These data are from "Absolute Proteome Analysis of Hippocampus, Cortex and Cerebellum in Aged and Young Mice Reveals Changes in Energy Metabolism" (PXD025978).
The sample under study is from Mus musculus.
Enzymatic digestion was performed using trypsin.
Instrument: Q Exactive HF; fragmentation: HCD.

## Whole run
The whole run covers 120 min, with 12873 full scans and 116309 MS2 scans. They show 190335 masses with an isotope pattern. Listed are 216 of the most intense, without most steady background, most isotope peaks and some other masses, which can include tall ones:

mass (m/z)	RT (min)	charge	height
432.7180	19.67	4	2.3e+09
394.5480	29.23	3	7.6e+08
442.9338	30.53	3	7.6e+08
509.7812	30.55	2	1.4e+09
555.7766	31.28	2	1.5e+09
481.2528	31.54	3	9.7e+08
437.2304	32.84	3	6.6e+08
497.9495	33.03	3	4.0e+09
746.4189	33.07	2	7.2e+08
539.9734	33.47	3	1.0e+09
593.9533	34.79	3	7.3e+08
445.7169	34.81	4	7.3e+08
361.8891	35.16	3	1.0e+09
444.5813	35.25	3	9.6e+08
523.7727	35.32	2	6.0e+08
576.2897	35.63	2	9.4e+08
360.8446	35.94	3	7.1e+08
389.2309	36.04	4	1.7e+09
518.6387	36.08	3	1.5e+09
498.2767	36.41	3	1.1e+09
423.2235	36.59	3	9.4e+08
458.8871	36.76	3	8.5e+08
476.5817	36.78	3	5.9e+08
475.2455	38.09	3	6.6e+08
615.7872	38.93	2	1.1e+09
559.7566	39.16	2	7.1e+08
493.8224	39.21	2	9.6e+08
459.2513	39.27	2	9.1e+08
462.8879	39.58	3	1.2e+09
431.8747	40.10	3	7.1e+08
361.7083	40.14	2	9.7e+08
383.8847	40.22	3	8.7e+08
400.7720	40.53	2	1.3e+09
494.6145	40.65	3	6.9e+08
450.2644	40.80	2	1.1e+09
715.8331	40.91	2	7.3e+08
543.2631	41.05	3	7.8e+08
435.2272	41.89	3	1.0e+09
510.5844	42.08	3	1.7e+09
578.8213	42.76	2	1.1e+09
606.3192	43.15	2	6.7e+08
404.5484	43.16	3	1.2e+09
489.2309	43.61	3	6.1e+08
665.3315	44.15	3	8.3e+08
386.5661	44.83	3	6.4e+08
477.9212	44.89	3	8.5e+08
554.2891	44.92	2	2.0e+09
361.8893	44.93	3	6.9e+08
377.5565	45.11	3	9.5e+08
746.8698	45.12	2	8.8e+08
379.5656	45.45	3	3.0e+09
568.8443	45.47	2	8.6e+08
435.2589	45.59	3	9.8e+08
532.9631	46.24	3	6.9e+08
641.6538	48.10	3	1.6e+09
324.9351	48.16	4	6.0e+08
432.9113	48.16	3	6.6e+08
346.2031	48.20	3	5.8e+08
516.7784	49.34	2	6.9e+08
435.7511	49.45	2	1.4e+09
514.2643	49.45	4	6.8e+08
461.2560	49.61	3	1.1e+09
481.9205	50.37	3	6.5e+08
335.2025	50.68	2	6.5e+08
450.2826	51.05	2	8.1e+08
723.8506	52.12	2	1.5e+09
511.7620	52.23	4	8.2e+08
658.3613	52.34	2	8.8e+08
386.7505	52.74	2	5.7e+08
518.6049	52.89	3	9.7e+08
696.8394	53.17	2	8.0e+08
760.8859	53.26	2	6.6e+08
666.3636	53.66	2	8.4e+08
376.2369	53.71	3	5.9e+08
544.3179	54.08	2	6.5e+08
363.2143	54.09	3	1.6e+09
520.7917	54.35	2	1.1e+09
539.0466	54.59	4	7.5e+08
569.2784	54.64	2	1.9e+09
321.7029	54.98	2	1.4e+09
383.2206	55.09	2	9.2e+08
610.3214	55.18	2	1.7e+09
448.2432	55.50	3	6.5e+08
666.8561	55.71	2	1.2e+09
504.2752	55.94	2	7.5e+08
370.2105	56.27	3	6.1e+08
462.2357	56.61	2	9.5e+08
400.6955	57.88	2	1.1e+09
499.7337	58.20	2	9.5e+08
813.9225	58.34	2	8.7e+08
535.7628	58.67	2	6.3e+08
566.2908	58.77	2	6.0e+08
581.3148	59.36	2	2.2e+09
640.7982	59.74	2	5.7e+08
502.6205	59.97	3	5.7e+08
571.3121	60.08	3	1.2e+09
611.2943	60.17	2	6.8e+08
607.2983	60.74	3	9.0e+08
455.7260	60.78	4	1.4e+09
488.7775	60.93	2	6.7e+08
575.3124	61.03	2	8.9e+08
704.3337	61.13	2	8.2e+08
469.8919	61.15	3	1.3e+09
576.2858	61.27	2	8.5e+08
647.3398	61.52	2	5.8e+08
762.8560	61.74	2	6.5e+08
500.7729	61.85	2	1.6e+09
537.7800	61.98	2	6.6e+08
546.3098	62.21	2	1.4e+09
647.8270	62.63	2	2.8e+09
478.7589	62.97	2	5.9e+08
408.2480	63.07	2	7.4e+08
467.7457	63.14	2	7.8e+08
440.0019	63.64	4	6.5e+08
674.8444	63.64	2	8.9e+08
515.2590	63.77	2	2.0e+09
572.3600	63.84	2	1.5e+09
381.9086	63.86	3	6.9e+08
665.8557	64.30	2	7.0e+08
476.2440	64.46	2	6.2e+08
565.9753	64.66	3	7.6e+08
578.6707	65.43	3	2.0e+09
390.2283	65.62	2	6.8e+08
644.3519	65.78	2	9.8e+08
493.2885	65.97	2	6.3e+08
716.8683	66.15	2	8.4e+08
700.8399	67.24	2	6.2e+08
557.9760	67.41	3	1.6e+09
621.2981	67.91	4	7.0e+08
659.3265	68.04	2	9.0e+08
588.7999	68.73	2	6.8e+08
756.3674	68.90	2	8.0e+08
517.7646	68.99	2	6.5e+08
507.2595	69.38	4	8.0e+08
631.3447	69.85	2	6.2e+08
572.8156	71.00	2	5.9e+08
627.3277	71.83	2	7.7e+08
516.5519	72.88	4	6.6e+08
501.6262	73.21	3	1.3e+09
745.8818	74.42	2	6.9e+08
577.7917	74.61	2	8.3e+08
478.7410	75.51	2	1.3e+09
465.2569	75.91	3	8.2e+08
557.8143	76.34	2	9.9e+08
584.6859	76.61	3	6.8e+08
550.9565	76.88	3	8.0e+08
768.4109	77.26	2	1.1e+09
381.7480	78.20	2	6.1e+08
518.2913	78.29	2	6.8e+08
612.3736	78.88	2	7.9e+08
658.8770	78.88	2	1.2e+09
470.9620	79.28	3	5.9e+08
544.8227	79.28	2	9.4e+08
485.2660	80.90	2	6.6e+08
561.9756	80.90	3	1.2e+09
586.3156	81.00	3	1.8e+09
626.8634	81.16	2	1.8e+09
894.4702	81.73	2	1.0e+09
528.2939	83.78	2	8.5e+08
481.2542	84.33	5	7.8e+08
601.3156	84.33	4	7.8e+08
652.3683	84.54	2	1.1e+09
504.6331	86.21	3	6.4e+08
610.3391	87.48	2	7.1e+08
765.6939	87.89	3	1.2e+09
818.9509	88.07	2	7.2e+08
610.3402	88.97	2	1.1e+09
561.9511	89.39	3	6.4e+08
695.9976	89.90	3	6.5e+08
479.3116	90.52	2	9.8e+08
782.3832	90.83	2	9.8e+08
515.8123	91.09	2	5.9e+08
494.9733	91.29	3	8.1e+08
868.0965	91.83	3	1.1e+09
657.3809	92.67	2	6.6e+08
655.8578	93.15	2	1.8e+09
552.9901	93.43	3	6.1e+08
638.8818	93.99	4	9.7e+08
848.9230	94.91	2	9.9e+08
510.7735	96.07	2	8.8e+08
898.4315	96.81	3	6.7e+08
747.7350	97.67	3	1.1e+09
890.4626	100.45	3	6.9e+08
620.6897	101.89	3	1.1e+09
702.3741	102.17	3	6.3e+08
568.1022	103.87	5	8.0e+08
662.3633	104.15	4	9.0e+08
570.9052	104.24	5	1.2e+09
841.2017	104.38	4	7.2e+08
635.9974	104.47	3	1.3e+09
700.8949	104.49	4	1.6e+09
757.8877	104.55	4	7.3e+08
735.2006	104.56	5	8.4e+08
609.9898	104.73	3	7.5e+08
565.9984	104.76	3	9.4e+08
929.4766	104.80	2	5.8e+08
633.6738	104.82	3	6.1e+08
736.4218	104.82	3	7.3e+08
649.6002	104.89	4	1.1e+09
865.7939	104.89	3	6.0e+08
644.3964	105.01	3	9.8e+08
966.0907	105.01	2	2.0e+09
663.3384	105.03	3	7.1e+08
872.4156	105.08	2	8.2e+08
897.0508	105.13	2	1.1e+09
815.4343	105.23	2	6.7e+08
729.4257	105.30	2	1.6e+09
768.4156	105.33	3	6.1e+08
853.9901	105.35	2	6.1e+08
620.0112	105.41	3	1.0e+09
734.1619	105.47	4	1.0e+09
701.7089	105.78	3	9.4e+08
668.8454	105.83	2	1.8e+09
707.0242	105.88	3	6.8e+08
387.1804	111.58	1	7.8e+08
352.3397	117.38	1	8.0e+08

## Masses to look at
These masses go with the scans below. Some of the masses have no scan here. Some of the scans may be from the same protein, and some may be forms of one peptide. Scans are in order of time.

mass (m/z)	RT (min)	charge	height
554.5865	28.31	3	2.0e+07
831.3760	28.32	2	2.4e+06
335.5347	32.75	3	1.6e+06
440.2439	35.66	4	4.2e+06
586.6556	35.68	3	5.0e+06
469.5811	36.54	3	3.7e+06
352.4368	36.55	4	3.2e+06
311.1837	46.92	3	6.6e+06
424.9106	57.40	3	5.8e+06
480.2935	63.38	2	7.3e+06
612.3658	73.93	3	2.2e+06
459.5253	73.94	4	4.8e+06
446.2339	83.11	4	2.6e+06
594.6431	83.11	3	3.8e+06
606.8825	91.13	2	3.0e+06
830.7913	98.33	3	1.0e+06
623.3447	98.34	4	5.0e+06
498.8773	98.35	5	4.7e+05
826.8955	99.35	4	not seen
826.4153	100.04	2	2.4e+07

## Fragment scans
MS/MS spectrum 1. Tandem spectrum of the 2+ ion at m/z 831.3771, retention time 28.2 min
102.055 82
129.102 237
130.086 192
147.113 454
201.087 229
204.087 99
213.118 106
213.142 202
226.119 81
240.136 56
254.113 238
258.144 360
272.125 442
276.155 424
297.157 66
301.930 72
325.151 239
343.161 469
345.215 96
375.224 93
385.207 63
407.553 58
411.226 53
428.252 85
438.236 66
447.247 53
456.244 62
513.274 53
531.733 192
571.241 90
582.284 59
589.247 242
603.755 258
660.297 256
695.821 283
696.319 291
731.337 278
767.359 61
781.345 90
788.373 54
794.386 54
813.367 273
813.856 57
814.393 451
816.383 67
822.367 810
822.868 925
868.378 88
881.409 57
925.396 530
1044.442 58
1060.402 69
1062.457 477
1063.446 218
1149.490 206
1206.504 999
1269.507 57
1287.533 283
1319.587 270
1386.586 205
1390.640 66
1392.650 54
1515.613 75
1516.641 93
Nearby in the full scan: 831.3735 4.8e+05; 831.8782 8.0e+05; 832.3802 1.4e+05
Candidates:
  EAAALGSHGSCSSEVEK | secure, 99%
From: V-type proton ATPase subunit G 1 (Atp6v1g1, Q9CR51)
Peak assignments: 147.113 y1, 276.155 y2, 375.224 y3, 781.345 y7, 868.378 y8, 925.396 y9, 1062.457 y10, 531.733 y10^2+, 1149.490 y11, 1206.504 y12, 603.755 y12^2+, 1319.587 y13, 660.297 y13^2+, 1390.640 y14, 695.821 y14^2+, 731.337 y15^2+, 201.087 b2, 272.125 b3, 343.161 b4, 456.244 b5, 513.274 b6, 794.386 b9, 881.409 b10, 1287.533 b14, 1386.586 b15, 1515.613 b16, 129.102 y1-H2O, 130.086 y1-NH3, 258.144 y2-H2O, 1044.442 y10-H2O, 254.113 b3-H2O, 325.151 b4-H2O, 438.236 b5-H2O, 582.284 b7-H2O, 1269.507 b14-H2O, 102.055 a1, 428.252 a5, 822.367 precursor-H2O^2+, 822.868 precursor-NH3^2+, 696.319 y14^2+ iso1

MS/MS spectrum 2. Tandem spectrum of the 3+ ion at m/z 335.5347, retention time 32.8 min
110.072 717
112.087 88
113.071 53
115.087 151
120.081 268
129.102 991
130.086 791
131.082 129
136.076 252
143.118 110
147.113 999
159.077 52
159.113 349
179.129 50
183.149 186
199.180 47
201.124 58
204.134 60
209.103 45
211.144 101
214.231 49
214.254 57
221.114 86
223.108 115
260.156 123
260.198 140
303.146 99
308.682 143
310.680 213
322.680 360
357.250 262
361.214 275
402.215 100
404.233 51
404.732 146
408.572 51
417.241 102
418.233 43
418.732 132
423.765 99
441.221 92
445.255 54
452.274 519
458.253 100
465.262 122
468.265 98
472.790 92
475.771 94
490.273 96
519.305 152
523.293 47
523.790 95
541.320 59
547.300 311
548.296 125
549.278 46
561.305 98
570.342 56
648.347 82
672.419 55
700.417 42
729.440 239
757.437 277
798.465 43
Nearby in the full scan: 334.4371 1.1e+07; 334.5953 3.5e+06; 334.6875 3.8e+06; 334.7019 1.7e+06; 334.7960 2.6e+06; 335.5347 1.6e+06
Candidates:
  TGYRAVPLK | secure, 99%
From: 1-phosphatidylinositol 4,5-bisphosphate phosphodiesterase gamma-1 (Plcg1, Q62077)
Peak assignments: 147.113 y1, 260.198 y2, 357.250 y3, 179.129 y3^2+, 423.765 y7^2+, 452.274 y8^2+, 159.077 b2, 549.278 b5, 648.347 b6, 129.102 y1-H2O, 130.086 y1-NH3, 131.082 a2, 112.087 imm R-NH3, 136.076 imm Y

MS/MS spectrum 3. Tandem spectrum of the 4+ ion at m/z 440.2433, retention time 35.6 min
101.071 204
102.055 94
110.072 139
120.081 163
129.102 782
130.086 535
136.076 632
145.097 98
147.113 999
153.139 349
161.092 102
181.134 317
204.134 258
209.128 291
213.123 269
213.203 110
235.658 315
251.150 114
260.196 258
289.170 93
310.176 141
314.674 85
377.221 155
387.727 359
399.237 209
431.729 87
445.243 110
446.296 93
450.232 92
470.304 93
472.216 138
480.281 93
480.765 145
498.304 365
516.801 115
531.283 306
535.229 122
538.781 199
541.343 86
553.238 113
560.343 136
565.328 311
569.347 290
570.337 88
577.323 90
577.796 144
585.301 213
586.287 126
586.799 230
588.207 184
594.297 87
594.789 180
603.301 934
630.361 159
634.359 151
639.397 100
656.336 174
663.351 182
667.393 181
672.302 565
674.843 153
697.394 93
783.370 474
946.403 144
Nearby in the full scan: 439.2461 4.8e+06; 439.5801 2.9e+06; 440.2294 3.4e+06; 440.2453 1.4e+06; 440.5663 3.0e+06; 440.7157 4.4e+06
Candidates:
  IREVAQTADARLTEGK | secure, 99%
From: 1-phosphatidylinositol 4,5-bisphosphate phosphodiesterase gamma-1 (Plcg1, Q62077)
Peak assignments: 147.113 y1, 204.134 y2, 387.727 y7^2+, 445.243 y8^2+, 480.765 y9^2+, 531.283 y10^2+, 399.237 b3, 498.304 b4, 569.347 b5, 697.394 b6, 129.102 y1-H2O, 130.086 y1-NH3, 586.799 y11-NH3^2+, 541.343 a5, 101.071 imm Q, 102.055 imm E

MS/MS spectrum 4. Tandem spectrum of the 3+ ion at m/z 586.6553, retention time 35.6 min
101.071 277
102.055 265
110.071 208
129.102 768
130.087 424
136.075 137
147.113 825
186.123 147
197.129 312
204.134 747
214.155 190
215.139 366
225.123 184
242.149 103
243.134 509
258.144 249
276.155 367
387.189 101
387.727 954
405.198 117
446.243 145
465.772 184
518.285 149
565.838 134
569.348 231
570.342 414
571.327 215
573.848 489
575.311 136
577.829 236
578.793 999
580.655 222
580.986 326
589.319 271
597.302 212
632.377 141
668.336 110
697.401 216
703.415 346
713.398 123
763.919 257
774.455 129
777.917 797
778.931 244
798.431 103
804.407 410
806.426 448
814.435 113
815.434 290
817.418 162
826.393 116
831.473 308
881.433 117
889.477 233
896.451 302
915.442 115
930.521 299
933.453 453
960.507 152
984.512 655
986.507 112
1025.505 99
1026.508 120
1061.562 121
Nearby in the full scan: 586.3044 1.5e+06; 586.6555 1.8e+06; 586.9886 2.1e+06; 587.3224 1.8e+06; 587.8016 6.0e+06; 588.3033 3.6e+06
The same neutral mass as scan 3, at another charge and at about the same time. The peaks in common include that scan's b5, b6, y1, y2 and y7^2+.
Candidates:
  IREVAQTADARLTEGK | secure, 99%
From: 1-phosphatidylinositol 4,5-bisphosphate phosphodiesterase gamma-1 (Plcg1, Q62077)
Peak assignments: 147.113 y1, 204.134 y2, 703.415 y6, 774.455 y7, 387.727 y7^2+, 889.477 y8, 960.507 y9, 1061.562 y10, 569.348 b5, 697.401 b6, 984.512 b9, 713.398 b13^2+, 777.917 b14^2+, 806.426 b15^2+, 129.102 y1-H2O, 130.087 y1-NH3, 186.123 y2-H2O, 814.435 y15-NH3^2+, 580.655 precursor-H2O^3+, 580.986 precursor-NH3^3+, 101.071 imm Q, 102.055 imm E

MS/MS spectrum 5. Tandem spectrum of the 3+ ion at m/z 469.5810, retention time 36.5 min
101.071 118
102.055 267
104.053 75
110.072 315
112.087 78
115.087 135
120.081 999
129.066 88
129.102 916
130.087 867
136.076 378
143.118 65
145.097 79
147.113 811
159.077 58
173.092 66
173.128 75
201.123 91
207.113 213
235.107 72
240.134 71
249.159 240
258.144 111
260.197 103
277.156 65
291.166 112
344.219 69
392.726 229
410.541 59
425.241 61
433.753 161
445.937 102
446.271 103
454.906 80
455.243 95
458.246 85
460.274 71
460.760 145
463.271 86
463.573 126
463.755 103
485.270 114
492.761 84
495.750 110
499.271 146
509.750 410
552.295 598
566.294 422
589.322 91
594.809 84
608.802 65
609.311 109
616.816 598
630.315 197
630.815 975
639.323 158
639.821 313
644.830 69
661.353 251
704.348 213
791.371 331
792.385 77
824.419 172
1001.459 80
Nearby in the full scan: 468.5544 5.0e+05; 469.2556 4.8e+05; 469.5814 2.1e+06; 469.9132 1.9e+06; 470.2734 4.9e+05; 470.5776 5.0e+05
Candidates:
  TARAIRDMCLEK | secure, 99%
From: U5 small nuclear ribonucleoprotein 200 kDa helicase (Snrnp200, Q6P4T2)
Peak assignments: 147.113 y1, 173.092 b2, 392.726 b7^2+, 458.246 b8^2+, 509.750 b9^2+, 566.294 b10^2+, 630.815 b11^2+, 129.102 y1-H2O, 130.087 y1-NH3, 258.144 y2-H2O, 609.311 y10-NH3^2+, 644.830 y11-NH3^2+, 1001.459 b9-NH3, 145.097 a2, 463.573 precursor-H2O^3+, 102.055 imm E, 104.053 imm M, 112.087 imm R-NH3

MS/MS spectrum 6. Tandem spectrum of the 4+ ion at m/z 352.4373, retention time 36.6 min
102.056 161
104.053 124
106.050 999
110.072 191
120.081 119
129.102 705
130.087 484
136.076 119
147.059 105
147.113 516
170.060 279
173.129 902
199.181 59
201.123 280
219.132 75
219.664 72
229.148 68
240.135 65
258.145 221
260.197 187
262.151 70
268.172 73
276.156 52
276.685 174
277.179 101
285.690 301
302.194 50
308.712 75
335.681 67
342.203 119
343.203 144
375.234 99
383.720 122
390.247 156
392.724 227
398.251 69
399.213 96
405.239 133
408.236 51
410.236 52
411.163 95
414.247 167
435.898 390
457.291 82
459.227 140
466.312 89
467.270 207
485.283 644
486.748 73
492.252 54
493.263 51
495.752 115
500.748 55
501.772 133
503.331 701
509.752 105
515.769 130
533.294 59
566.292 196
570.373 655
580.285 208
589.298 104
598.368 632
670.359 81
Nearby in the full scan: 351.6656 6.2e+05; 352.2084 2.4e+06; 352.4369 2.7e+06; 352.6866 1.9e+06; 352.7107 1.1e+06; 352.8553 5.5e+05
The same neutral mass as scan 5, at another charge and at about the same time. Shared peaks include scan 5's b7^2+, b9^2+, b10^2+ and y1.
Candidates:
  TARAIRDMCLEK | secure, 99%
From: U5 small nuclear ribonucleoprotein 200 kDa helicase (Snrnp200, Q6P4T2)
Peak assignments: 147.113 y1, 276.156 y2, 492.252 y4, 435.898 y11^3+, 392.724 b7^2+, 262.151 b7^3+, 509.752 b9^2+, 566.292 b10^2+, 129.102 y1-H2O, 130.087 y1-NH3, 258.145 y2-H2O, 383.720 b7-H2O^2+, 500.748 b9-H2O^2+, 102.056 imm E, 104.053 imm M

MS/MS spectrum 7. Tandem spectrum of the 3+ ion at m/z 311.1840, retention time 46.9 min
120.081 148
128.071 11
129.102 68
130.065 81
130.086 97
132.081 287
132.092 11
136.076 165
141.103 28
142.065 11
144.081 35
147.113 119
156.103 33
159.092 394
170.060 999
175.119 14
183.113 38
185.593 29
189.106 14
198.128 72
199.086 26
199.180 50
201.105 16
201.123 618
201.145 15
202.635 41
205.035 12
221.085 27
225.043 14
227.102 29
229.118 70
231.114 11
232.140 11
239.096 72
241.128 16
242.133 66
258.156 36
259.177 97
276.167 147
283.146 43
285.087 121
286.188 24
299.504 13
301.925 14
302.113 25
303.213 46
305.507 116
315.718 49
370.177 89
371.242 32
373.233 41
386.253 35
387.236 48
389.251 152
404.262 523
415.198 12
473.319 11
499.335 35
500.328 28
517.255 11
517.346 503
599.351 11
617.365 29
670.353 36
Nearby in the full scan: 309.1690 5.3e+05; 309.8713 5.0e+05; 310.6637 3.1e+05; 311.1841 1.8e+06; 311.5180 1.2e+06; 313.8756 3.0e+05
Candidates:
  WDIITRK | secure, 99%
From: U5 small nuclear ribonucleoprotein 200 kDa helicase (Snrnp200, Q6P4T2)
Peak assignments: 147.113 y1, 303.213 y2, 404.262 y3, 202.635 y3^2+, 517.346 y4, 259.177 y4^2+, 315.718 y5^2+, 373.233 y6^2+, 302.113 b2, 415.198 b3, 129.102 y1-H2O, 130.086 y1-NH3, 286.188 y2-NH3, 386.253 y3-H2O, 387.236 y3-NH3, 499.335 y4-H2O, 305.507 precursor-NH3^3+, 371.242 int ITR, 159.092 imm W

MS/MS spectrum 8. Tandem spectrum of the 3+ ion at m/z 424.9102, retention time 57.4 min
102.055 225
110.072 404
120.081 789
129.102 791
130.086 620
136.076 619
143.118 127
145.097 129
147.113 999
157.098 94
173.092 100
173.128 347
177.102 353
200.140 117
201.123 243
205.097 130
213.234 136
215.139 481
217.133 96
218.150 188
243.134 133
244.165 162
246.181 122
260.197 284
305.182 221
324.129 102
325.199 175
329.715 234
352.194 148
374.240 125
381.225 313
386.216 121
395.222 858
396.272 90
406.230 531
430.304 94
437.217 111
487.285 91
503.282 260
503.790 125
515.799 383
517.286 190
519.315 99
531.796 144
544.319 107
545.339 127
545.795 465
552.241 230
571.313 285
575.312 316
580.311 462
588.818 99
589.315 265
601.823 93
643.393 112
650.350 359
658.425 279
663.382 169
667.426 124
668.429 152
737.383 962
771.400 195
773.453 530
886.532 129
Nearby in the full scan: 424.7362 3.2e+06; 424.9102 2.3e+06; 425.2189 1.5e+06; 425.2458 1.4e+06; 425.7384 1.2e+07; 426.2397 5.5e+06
Candidates:
  IEGSIDIREIK | secure, 99%
From: 1-phosphatidylinositol 4,5-bisphosphate phosphodiesterase gamma-1 (Plcg1, Q62077)
Peak assignments: 147.113 y1, 260.197 y2, 545.339 y4, 658.425 y5, 329.715 y5^2+, 773.453 y6, 886.532 y7, 487.285 y8^2+, 515.799 y9^2+, 580.311 y10^2+, 243.134 b2, 129.102 y1-H2O, 130.086 y1-NH3, 571.313 y10-H2O^2+, 215.139 a2, 102.055 imm E
Probable co-eluting peptide: HGEIDYEAIVK, 3+, precursor 425.22. Ions: 246.181 y2, 324.129 b3, 430.304 y4, 437.217 b4, 552.241 b5

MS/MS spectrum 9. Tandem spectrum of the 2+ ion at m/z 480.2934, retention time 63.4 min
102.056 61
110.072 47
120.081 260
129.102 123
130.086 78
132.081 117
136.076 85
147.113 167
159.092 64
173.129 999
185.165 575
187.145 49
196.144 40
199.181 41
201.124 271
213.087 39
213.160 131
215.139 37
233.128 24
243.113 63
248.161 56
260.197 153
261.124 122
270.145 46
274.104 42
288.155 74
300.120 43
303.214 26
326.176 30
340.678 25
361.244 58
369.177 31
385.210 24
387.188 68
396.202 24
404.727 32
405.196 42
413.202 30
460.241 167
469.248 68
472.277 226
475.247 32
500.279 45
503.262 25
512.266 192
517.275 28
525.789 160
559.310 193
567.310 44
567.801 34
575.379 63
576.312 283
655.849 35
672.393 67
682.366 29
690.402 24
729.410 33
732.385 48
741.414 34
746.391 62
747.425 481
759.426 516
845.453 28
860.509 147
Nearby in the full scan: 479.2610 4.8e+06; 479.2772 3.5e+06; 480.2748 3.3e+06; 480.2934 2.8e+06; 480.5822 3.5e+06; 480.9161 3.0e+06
Candidates:
  VLGDTLLTK | secure, 99%
From: 1-phosphatidylinositol 4,5-bisphosphate phosphodiesterase gamma-1 (Plcg1, Q62077)
Peak assignments: 147.113 y1, 248.161 y2, 361.244 y3, 575.379 y5, 690.402 y6, 747.425 y7, 860.509 y8, 213.160 b2, 385.210 b4, 129.102 y1-H2O, 130.086 y1-NH3, 672.393 y6-H2O, 729.410 y7-H2O, 185.165 a2, 274.104 int GDT, 387.188 int LGDT

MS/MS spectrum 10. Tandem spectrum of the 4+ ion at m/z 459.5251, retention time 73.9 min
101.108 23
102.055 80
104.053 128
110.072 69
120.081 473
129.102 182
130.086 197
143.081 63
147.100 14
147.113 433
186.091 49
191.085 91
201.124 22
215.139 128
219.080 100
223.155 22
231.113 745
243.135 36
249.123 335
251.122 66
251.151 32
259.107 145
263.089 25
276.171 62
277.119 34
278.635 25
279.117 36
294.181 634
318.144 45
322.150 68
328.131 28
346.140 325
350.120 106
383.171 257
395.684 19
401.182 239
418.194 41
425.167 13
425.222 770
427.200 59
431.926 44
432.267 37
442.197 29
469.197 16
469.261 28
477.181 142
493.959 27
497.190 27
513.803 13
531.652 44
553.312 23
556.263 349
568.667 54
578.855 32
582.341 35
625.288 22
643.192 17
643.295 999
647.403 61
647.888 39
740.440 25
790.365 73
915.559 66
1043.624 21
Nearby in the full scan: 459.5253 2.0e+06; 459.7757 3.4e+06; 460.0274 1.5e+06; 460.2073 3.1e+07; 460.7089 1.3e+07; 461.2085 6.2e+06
Candidates:
  LELSVHLQPITRSTLK | probable, 90%
From: U5 small nuclear ribonucleoprotein 200 kDa helicase (Snrnp200, Q6P4T2)
Peak assignments: 147.113 y1, 915.559 y8, 1043.624 y9, 578.855 y10^2+, 431.926 y11^3+, 740.440 y13^2+, 493.959 y13^3+, 531.652 y14^3+, 243.135 b2, 129.102 y1-H2O, 130.086 y1-NH3, 294.181 y5-NH3^2+, 513.803 y9-NH3^2+, 215.139 a2, 101.108 imm K, 102.055 imm E, 110.072 imm H
Probable co-eluting peptide: EFSMMFK, 2+, precursor 460.21. Ions: 277.119 b2, 425.222 y3, 556.263 y4, 643.295 y5, 790.365 y6

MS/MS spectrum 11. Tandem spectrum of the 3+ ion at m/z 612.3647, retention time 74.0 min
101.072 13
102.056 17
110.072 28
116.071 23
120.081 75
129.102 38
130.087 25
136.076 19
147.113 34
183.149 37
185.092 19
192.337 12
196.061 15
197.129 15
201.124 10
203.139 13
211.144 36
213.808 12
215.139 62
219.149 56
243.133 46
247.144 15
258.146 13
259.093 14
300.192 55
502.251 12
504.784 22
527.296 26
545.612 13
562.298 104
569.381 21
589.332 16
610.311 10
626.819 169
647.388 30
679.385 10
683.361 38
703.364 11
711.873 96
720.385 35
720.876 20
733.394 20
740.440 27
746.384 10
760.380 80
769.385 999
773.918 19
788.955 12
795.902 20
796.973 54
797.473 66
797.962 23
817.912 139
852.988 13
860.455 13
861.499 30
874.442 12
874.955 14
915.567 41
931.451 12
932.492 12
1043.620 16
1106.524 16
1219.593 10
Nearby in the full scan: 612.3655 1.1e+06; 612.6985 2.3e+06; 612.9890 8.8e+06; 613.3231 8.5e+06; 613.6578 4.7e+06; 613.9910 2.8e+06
The same neutral mass as scan 10, at another charge and at about the same time. Shared peaks include that scan's b2, y1, y8, y9 and y13^2+.
Candidates:
  LELSVHLQPITRSTLK | probable, 90%
From: U5 small nuclear ribonucleoprotein 200 kDa helicase (Snrnp200, Q6P4T2)
Peak assignments: 147.113 y1, 915.567 y8, 1043.620 y9, 647.388 y11^2+, 740.440 y13^2+, 796.973 y14^2+, 861.499 y15^2+, 243.133 b2, 679.385 b6, 129.102 y1-H2O, 130.087 y1-NH3, 852.988 y15-NH3^2+, 215.139 a2, 101.072 imm Q, 102.056 imm E, 110.072 imm H, 797.473 y14^2+ iso1

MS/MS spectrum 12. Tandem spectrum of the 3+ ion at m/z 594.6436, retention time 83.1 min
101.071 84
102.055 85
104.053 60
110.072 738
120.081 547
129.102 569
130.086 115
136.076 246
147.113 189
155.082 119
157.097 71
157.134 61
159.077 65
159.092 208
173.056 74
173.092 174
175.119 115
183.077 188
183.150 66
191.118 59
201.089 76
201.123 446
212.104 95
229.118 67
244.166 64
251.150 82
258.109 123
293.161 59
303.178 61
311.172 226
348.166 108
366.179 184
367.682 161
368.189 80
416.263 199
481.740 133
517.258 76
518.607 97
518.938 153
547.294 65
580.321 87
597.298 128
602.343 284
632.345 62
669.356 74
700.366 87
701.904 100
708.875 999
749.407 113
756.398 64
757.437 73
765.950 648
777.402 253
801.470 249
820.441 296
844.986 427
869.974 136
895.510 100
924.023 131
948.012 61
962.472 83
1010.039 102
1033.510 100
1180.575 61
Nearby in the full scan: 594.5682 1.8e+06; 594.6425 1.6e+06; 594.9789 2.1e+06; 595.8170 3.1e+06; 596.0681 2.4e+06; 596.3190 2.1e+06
Candidates:
  DLHPRDIDAFWLQR | secure, 99%
From: U5 small nuclear ribonucleoprotein 200 kDa helicase (Snrnp200, Q6P4T2)
Peak assignments: 175.119 y1, 303.178 y2, 416.263 y3, 602.343 y4, 749.407 y5, 820.441 y6, 708.875 y11^2+, 777.402 y12^2+, 518.607 y12^3+, 229.118 b2, 366.179 b3, 367.682 b6^2+, 962.472 b8, 481.740 b8^2+, 1033.510 b9, 517.258 b9^2+, 1180.575 b10, 293.161 y4-NH3^2+, 700.366 y11-NH3^2+, 348.166 b3-H2O, 201.123 a2, 251.150 int LH, 597.298 int PRDID, 101.071 imm Q, 110.072 imm H, 120.081 imm F, 159.092 imm W, 518.938 y12^3+ iso1

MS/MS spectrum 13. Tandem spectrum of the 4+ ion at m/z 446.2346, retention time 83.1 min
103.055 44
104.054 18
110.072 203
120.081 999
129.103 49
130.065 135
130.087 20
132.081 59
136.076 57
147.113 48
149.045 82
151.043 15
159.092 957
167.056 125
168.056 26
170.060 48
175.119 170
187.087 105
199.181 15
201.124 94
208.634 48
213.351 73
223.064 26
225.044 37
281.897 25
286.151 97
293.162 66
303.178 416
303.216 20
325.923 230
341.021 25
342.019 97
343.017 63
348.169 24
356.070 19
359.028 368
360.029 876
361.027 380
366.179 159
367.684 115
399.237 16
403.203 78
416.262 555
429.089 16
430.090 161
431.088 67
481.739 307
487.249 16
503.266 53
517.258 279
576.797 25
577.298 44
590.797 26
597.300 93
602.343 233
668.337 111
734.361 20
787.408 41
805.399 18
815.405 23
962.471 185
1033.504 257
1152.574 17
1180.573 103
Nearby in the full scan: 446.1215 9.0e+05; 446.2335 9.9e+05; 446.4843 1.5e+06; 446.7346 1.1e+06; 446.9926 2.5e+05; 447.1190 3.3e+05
Same neutral mass as scan 12, in a different charge state and at about the same time. The peaks in common include scan 12's b8^2+, b9, b9^2+, b10, y1, y2, y3 and y4.
Candidates:
  DLHPRDIDAFWLQR | secure, 99%
From: U5 small nuclear ribonucleoprotein 200 kDa helicase (Snrnp200, Q6P4T2)
Peak assignments: 175.119 y1, 303.178 y2, 416.262 y3, 208.634 y3^2+, 602.343 y4, 366.179 b3, 734.361 b6, 367.684 b6^2+, 962.471 b8, 481.739 b8^2+, 1033.504 b9, 517.258 b9^2+, 1180.573 b10, 590.797 b10^2+, 286.151 y2-NH3, 399.237 y3-NH3, 293.162 y4-NH3^2+, 348.169 b3-H2O, 201.124 a2, 597.300 int PRDID, 668.337 int PRDIDA, 110.072 imm H, 120.081 imm F, 159.092 imm W

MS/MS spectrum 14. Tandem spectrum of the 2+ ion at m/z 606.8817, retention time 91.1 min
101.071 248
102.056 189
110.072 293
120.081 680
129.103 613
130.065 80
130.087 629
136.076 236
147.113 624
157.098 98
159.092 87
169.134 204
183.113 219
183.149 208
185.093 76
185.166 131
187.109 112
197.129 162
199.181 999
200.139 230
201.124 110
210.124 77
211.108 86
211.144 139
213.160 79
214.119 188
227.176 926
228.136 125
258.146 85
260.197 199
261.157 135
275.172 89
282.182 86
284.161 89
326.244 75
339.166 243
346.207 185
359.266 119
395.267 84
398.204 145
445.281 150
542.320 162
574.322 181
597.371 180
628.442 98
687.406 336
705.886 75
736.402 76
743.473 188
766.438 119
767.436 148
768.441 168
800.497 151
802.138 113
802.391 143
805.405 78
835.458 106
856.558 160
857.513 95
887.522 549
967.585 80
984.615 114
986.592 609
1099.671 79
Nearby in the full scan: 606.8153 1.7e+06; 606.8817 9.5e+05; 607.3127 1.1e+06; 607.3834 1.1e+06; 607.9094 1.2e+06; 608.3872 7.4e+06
Candidates:
  ILVSLIEVAQK | secure, 99%
From: Ubiquitin-associated domain-containing protein 1 (Ubac1, Q8VDI7)
Peak assignments: 147.113 y1, 275.172 y2, 346.207 y3, 445.281 y4, 574.322 y5, 687.406 y6, 800.497 y7, 887.522 y8, 986.592 y9, 1099.671 y10, 227.176 b2, 326.244 b3, 129.103 y1-H2O, 130.087 y1-NH3, 258.146 y2-NH3, 395.267 b4-H2O, 199.181 a2, 183.113 int SL-H2O, 185.166 int LV-CO, 187.109 int VS, 201.124 int SL, 213.160 int LV, 101.071 imm Q, 102.056 imm E

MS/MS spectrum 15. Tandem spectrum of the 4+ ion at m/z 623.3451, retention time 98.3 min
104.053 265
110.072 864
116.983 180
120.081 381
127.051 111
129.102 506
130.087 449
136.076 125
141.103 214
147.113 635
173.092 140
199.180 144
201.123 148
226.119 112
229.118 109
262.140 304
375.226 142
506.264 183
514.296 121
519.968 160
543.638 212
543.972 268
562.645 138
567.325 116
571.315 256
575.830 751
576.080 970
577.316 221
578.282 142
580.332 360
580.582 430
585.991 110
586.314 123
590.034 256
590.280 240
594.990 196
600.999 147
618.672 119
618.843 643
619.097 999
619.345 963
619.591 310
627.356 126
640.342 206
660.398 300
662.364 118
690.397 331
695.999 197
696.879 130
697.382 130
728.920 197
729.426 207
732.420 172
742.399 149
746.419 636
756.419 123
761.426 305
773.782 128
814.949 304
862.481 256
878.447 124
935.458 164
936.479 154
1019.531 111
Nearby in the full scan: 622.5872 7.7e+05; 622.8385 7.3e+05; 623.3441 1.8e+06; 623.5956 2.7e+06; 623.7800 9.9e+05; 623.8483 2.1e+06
Candidates:
  GDPLLDQRRLDLVHTAALMLDK | secure, 99%
From: U5 small nuclear ribonucleoprotein 200 kDa helicase (Snrnp200, Q6P4T2)
Peak assignments: 147.113 y1, 262.140 y2, 375.226 y3, 506.264 y4, 619.345 y5, 690.397 y6, 761.426 y7, 862.481 y8, 627.356 y16^3+, 580.332 y20^4+, 640.342 b11^2+, 696.879 b12^2+, 746.419 b13^2+, 814.949 b14^2+, 543.638 b14^3+, 577.316 b15^3+, 600.999 b16^3+, 662.364 b18^3+, 129.102 y1-H2O, 130.087 y1-NH3, 878.447 b8-NH3, 618.843 precursor-H2O^4+, 619.097 precursor-NH3^4+, 173.092 int TA, 201.123 int LD-CO, 229.118 int LD, 104.053 imm M, 110.072 imm H, 543.972 b14^3+ iso1, 580.582 y20^4+ iso1, 697.382 b12^2+ iso1

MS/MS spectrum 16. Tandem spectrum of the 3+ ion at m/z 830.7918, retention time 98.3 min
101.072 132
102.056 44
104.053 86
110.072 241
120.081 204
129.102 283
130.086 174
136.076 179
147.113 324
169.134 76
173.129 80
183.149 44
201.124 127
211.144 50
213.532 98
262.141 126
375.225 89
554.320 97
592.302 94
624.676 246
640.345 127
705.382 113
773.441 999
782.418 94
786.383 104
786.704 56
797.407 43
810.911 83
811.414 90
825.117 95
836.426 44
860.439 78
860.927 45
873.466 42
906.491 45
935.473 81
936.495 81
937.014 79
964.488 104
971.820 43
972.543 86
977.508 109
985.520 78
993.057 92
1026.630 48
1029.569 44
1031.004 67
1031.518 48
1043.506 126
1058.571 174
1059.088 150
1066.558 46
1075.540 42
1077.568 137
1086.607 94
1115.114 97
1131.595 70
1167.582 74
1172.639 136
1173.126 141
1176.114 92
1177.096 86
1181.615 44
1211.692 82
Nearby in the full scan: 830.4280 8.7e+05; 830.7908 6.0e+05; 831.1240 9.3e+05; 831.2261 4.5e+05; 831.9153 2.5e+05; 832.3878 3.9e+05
The same neutral mass as scan 15, in a different charge state and at about the same time. The peaks in common include that scan's b11^2+, y1, y2 and y3.
Candidates:
  GDPLLDQRRLDLVHTAALMLDK | probable, 90%
From: U5 small nuclear ribonucleoprotein 200 kDa helicase (Snrnp200, Q6P4T2)
Peak assignments: 147.113 y1, 262.141 y2, 375.225 y3, 1211.692 y11, 773.441 y20^3+, 640.345 b11^2+, 936.495 b17^2+, 993.057 b18^2+, 1058.571 b19^2+, 1115.114 b20^2+, 1172.639 b21^2+, 129.102 y1-H2O, 130.086 y1-NH3, 825.117 precursor-NH3^3+, 101.072 imm Q, 104.053 imm M, 110.072 imm H

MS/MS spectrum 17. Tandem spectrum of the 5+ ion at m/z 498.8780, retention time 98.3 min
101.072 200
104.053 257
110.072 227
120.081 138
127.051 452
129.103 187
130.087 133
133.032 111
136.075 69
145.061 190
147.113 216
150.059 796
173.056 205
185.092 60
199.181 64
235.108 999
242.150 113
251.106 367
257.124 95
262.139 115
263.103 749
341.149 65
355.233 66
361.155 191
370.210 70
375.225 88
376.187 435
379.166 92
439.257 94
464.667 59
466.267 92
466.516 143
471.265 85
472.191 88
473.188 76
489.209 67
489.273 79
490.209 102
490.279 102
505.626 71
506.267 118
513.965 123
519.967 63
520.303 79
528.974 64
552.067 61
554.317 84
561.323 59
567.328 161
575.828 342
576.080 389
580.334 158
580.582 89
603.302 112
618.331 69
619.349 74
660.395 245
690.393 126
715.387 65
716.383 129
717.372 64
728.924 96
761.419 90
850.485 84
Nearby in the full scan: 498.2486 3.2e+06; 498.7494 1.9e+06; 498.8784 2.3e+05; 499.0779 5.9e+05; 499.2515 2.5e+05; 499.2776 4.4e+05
The same neutral mass as scan 16, at another charge and at about the same time. The peaks in common include that scan's y1, y2 and y3.
Candidates:
  GDPLLDQRRLDLVHTAALMLDK | probable, 90%
From: U5 small nuclear ribonucleoprotein 200 kDa helicase (Snrnp200, Q6P4T2)
Peak assignments: 147.113 y1, 262.139 y2, 375.225 y3, 506.267 y4, 619.349 y5, 690.393 y6, 761.419 y7, 173.056 b2, 129.103 y1-H2O, 130.087 y1-NH3, 145.061 a2, 101.072 imm Q, 104.053 imm M, 110.072 imm H

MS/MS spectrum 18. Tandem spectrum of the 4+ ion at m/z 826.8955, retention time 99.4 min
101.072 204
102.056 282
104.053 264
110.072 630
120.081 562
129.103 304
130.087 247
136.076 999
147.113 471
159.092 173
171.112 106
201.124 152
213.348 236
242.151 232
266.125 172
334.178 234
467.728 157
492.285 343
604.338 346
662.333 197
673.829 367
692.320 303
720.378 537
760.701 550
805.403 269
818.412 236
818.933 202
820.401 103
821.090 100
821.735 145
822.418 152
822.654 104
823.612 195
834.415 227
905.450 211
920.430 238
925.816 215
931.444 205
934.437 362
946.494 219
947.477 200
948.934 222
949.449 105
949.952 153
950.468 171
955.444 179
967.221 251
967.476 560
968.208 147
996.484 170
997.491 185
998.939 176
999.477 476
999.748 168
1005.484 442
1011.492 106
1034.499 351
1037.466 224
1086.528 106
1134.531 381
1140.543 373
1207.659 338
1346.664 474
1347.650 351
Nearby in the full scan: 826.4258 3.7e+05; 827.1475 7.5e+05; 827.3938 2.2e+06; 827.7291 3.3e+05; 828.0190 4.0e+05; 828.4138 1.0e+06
Candidates:
  IGTAEPDYGALYEGRNPGFYVEANPMPTFK | probable, 90%
From: 1-phosphatidylinositol 4,5-bisphosphate phosphodiesterase gamma-1 (Plcg1, Q62077)
Peak assignments: 147.113 y1, 492.285 y4, 720.378 y6, 834.415 y7, 905.450 y8, 1034.499 y9, 171.112 b2, 931.444 b18^2+, 129.103 y1-H2O, 130.087 y1-NH3, 822.654 precursor-NH3^4+, 242.151 int GAL, 102.056 imm E, 104.053 imm M, 120.081 imm F, 136.076 imm Y

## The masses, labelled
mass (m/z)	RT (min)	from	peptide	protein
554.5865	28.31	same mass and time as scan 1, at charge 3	EAAALGSHGSCSSEVEK	Atp6v1g1
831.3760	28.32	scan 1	EAAALGSHGSCSSEVEK	Atp6v1g1
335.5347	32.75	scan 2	TGYRAVPLK	Plcg1
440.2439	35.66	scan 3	IREVAQTADARLTEGK	Plcg1
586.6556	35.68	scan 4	IREVAQTADARLTEGK	Plcg1
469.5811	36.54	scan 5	TARAIRDMCLEK	Snrnp200
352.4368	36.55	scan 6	TARAIRDMCLEK	Snrnp200
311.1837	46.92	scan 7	WDIITRK	Snrnp200
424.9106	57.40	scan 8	IEGSIDIREIK	Plcg1
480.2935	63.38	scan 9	VLGDTLLTK	Plcg1
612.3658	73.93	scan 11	LELSVHLQPITRSTLK	Snrnp200
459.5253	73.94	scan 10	LELSVHLQPITRSTLK	Snrnp200
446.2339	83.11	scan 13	DLHPRDIDAFWLQR	Snrnp200
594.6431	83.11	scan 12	DLHPRDIDAFWLQR	Snrnp200
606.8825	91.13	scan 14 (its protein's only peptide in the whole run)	ILVSLIEVAQK	Ubac1 (rests on one peptide)
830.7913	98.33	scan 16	GDPLLDQRRLDLVHTAALMLDK	Snrnp200
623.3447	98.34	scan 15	GDPLLDQRRLDLVHTAALMLDK	Snrnp200
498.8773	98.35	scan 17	GDPLLDQRRLDLVHTAALMLDK	Snrnp200
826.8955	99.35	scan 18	IGTAEPDYGALYEGRNPGFYVEANPMPTFK	Plcg1
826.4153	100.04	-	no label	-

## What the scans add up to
- Scans 2, 3, 4, 8, 9 and 18: 5 peptides of 1-phosphatidylinositol 4,5-bisphosphate phosphodiesterase gamma-1 (Plcg1, Q62077). These scans cover residues 69-79, 432-440, 764-793, 926-941 and 1185-1193 of its 1302 residues.
- Scans 5, 6, 7, 10, 11, 12, 13, 15, 16 and 17: 5 peptides of U5 small nuclear ribonucleoprotein 200 kDa helicase (Snrnp200, Q6P4T2). These scans cover residues 257-270, 593-599, 734-745, 945-966 and 1184-1199 of its 2136 residues.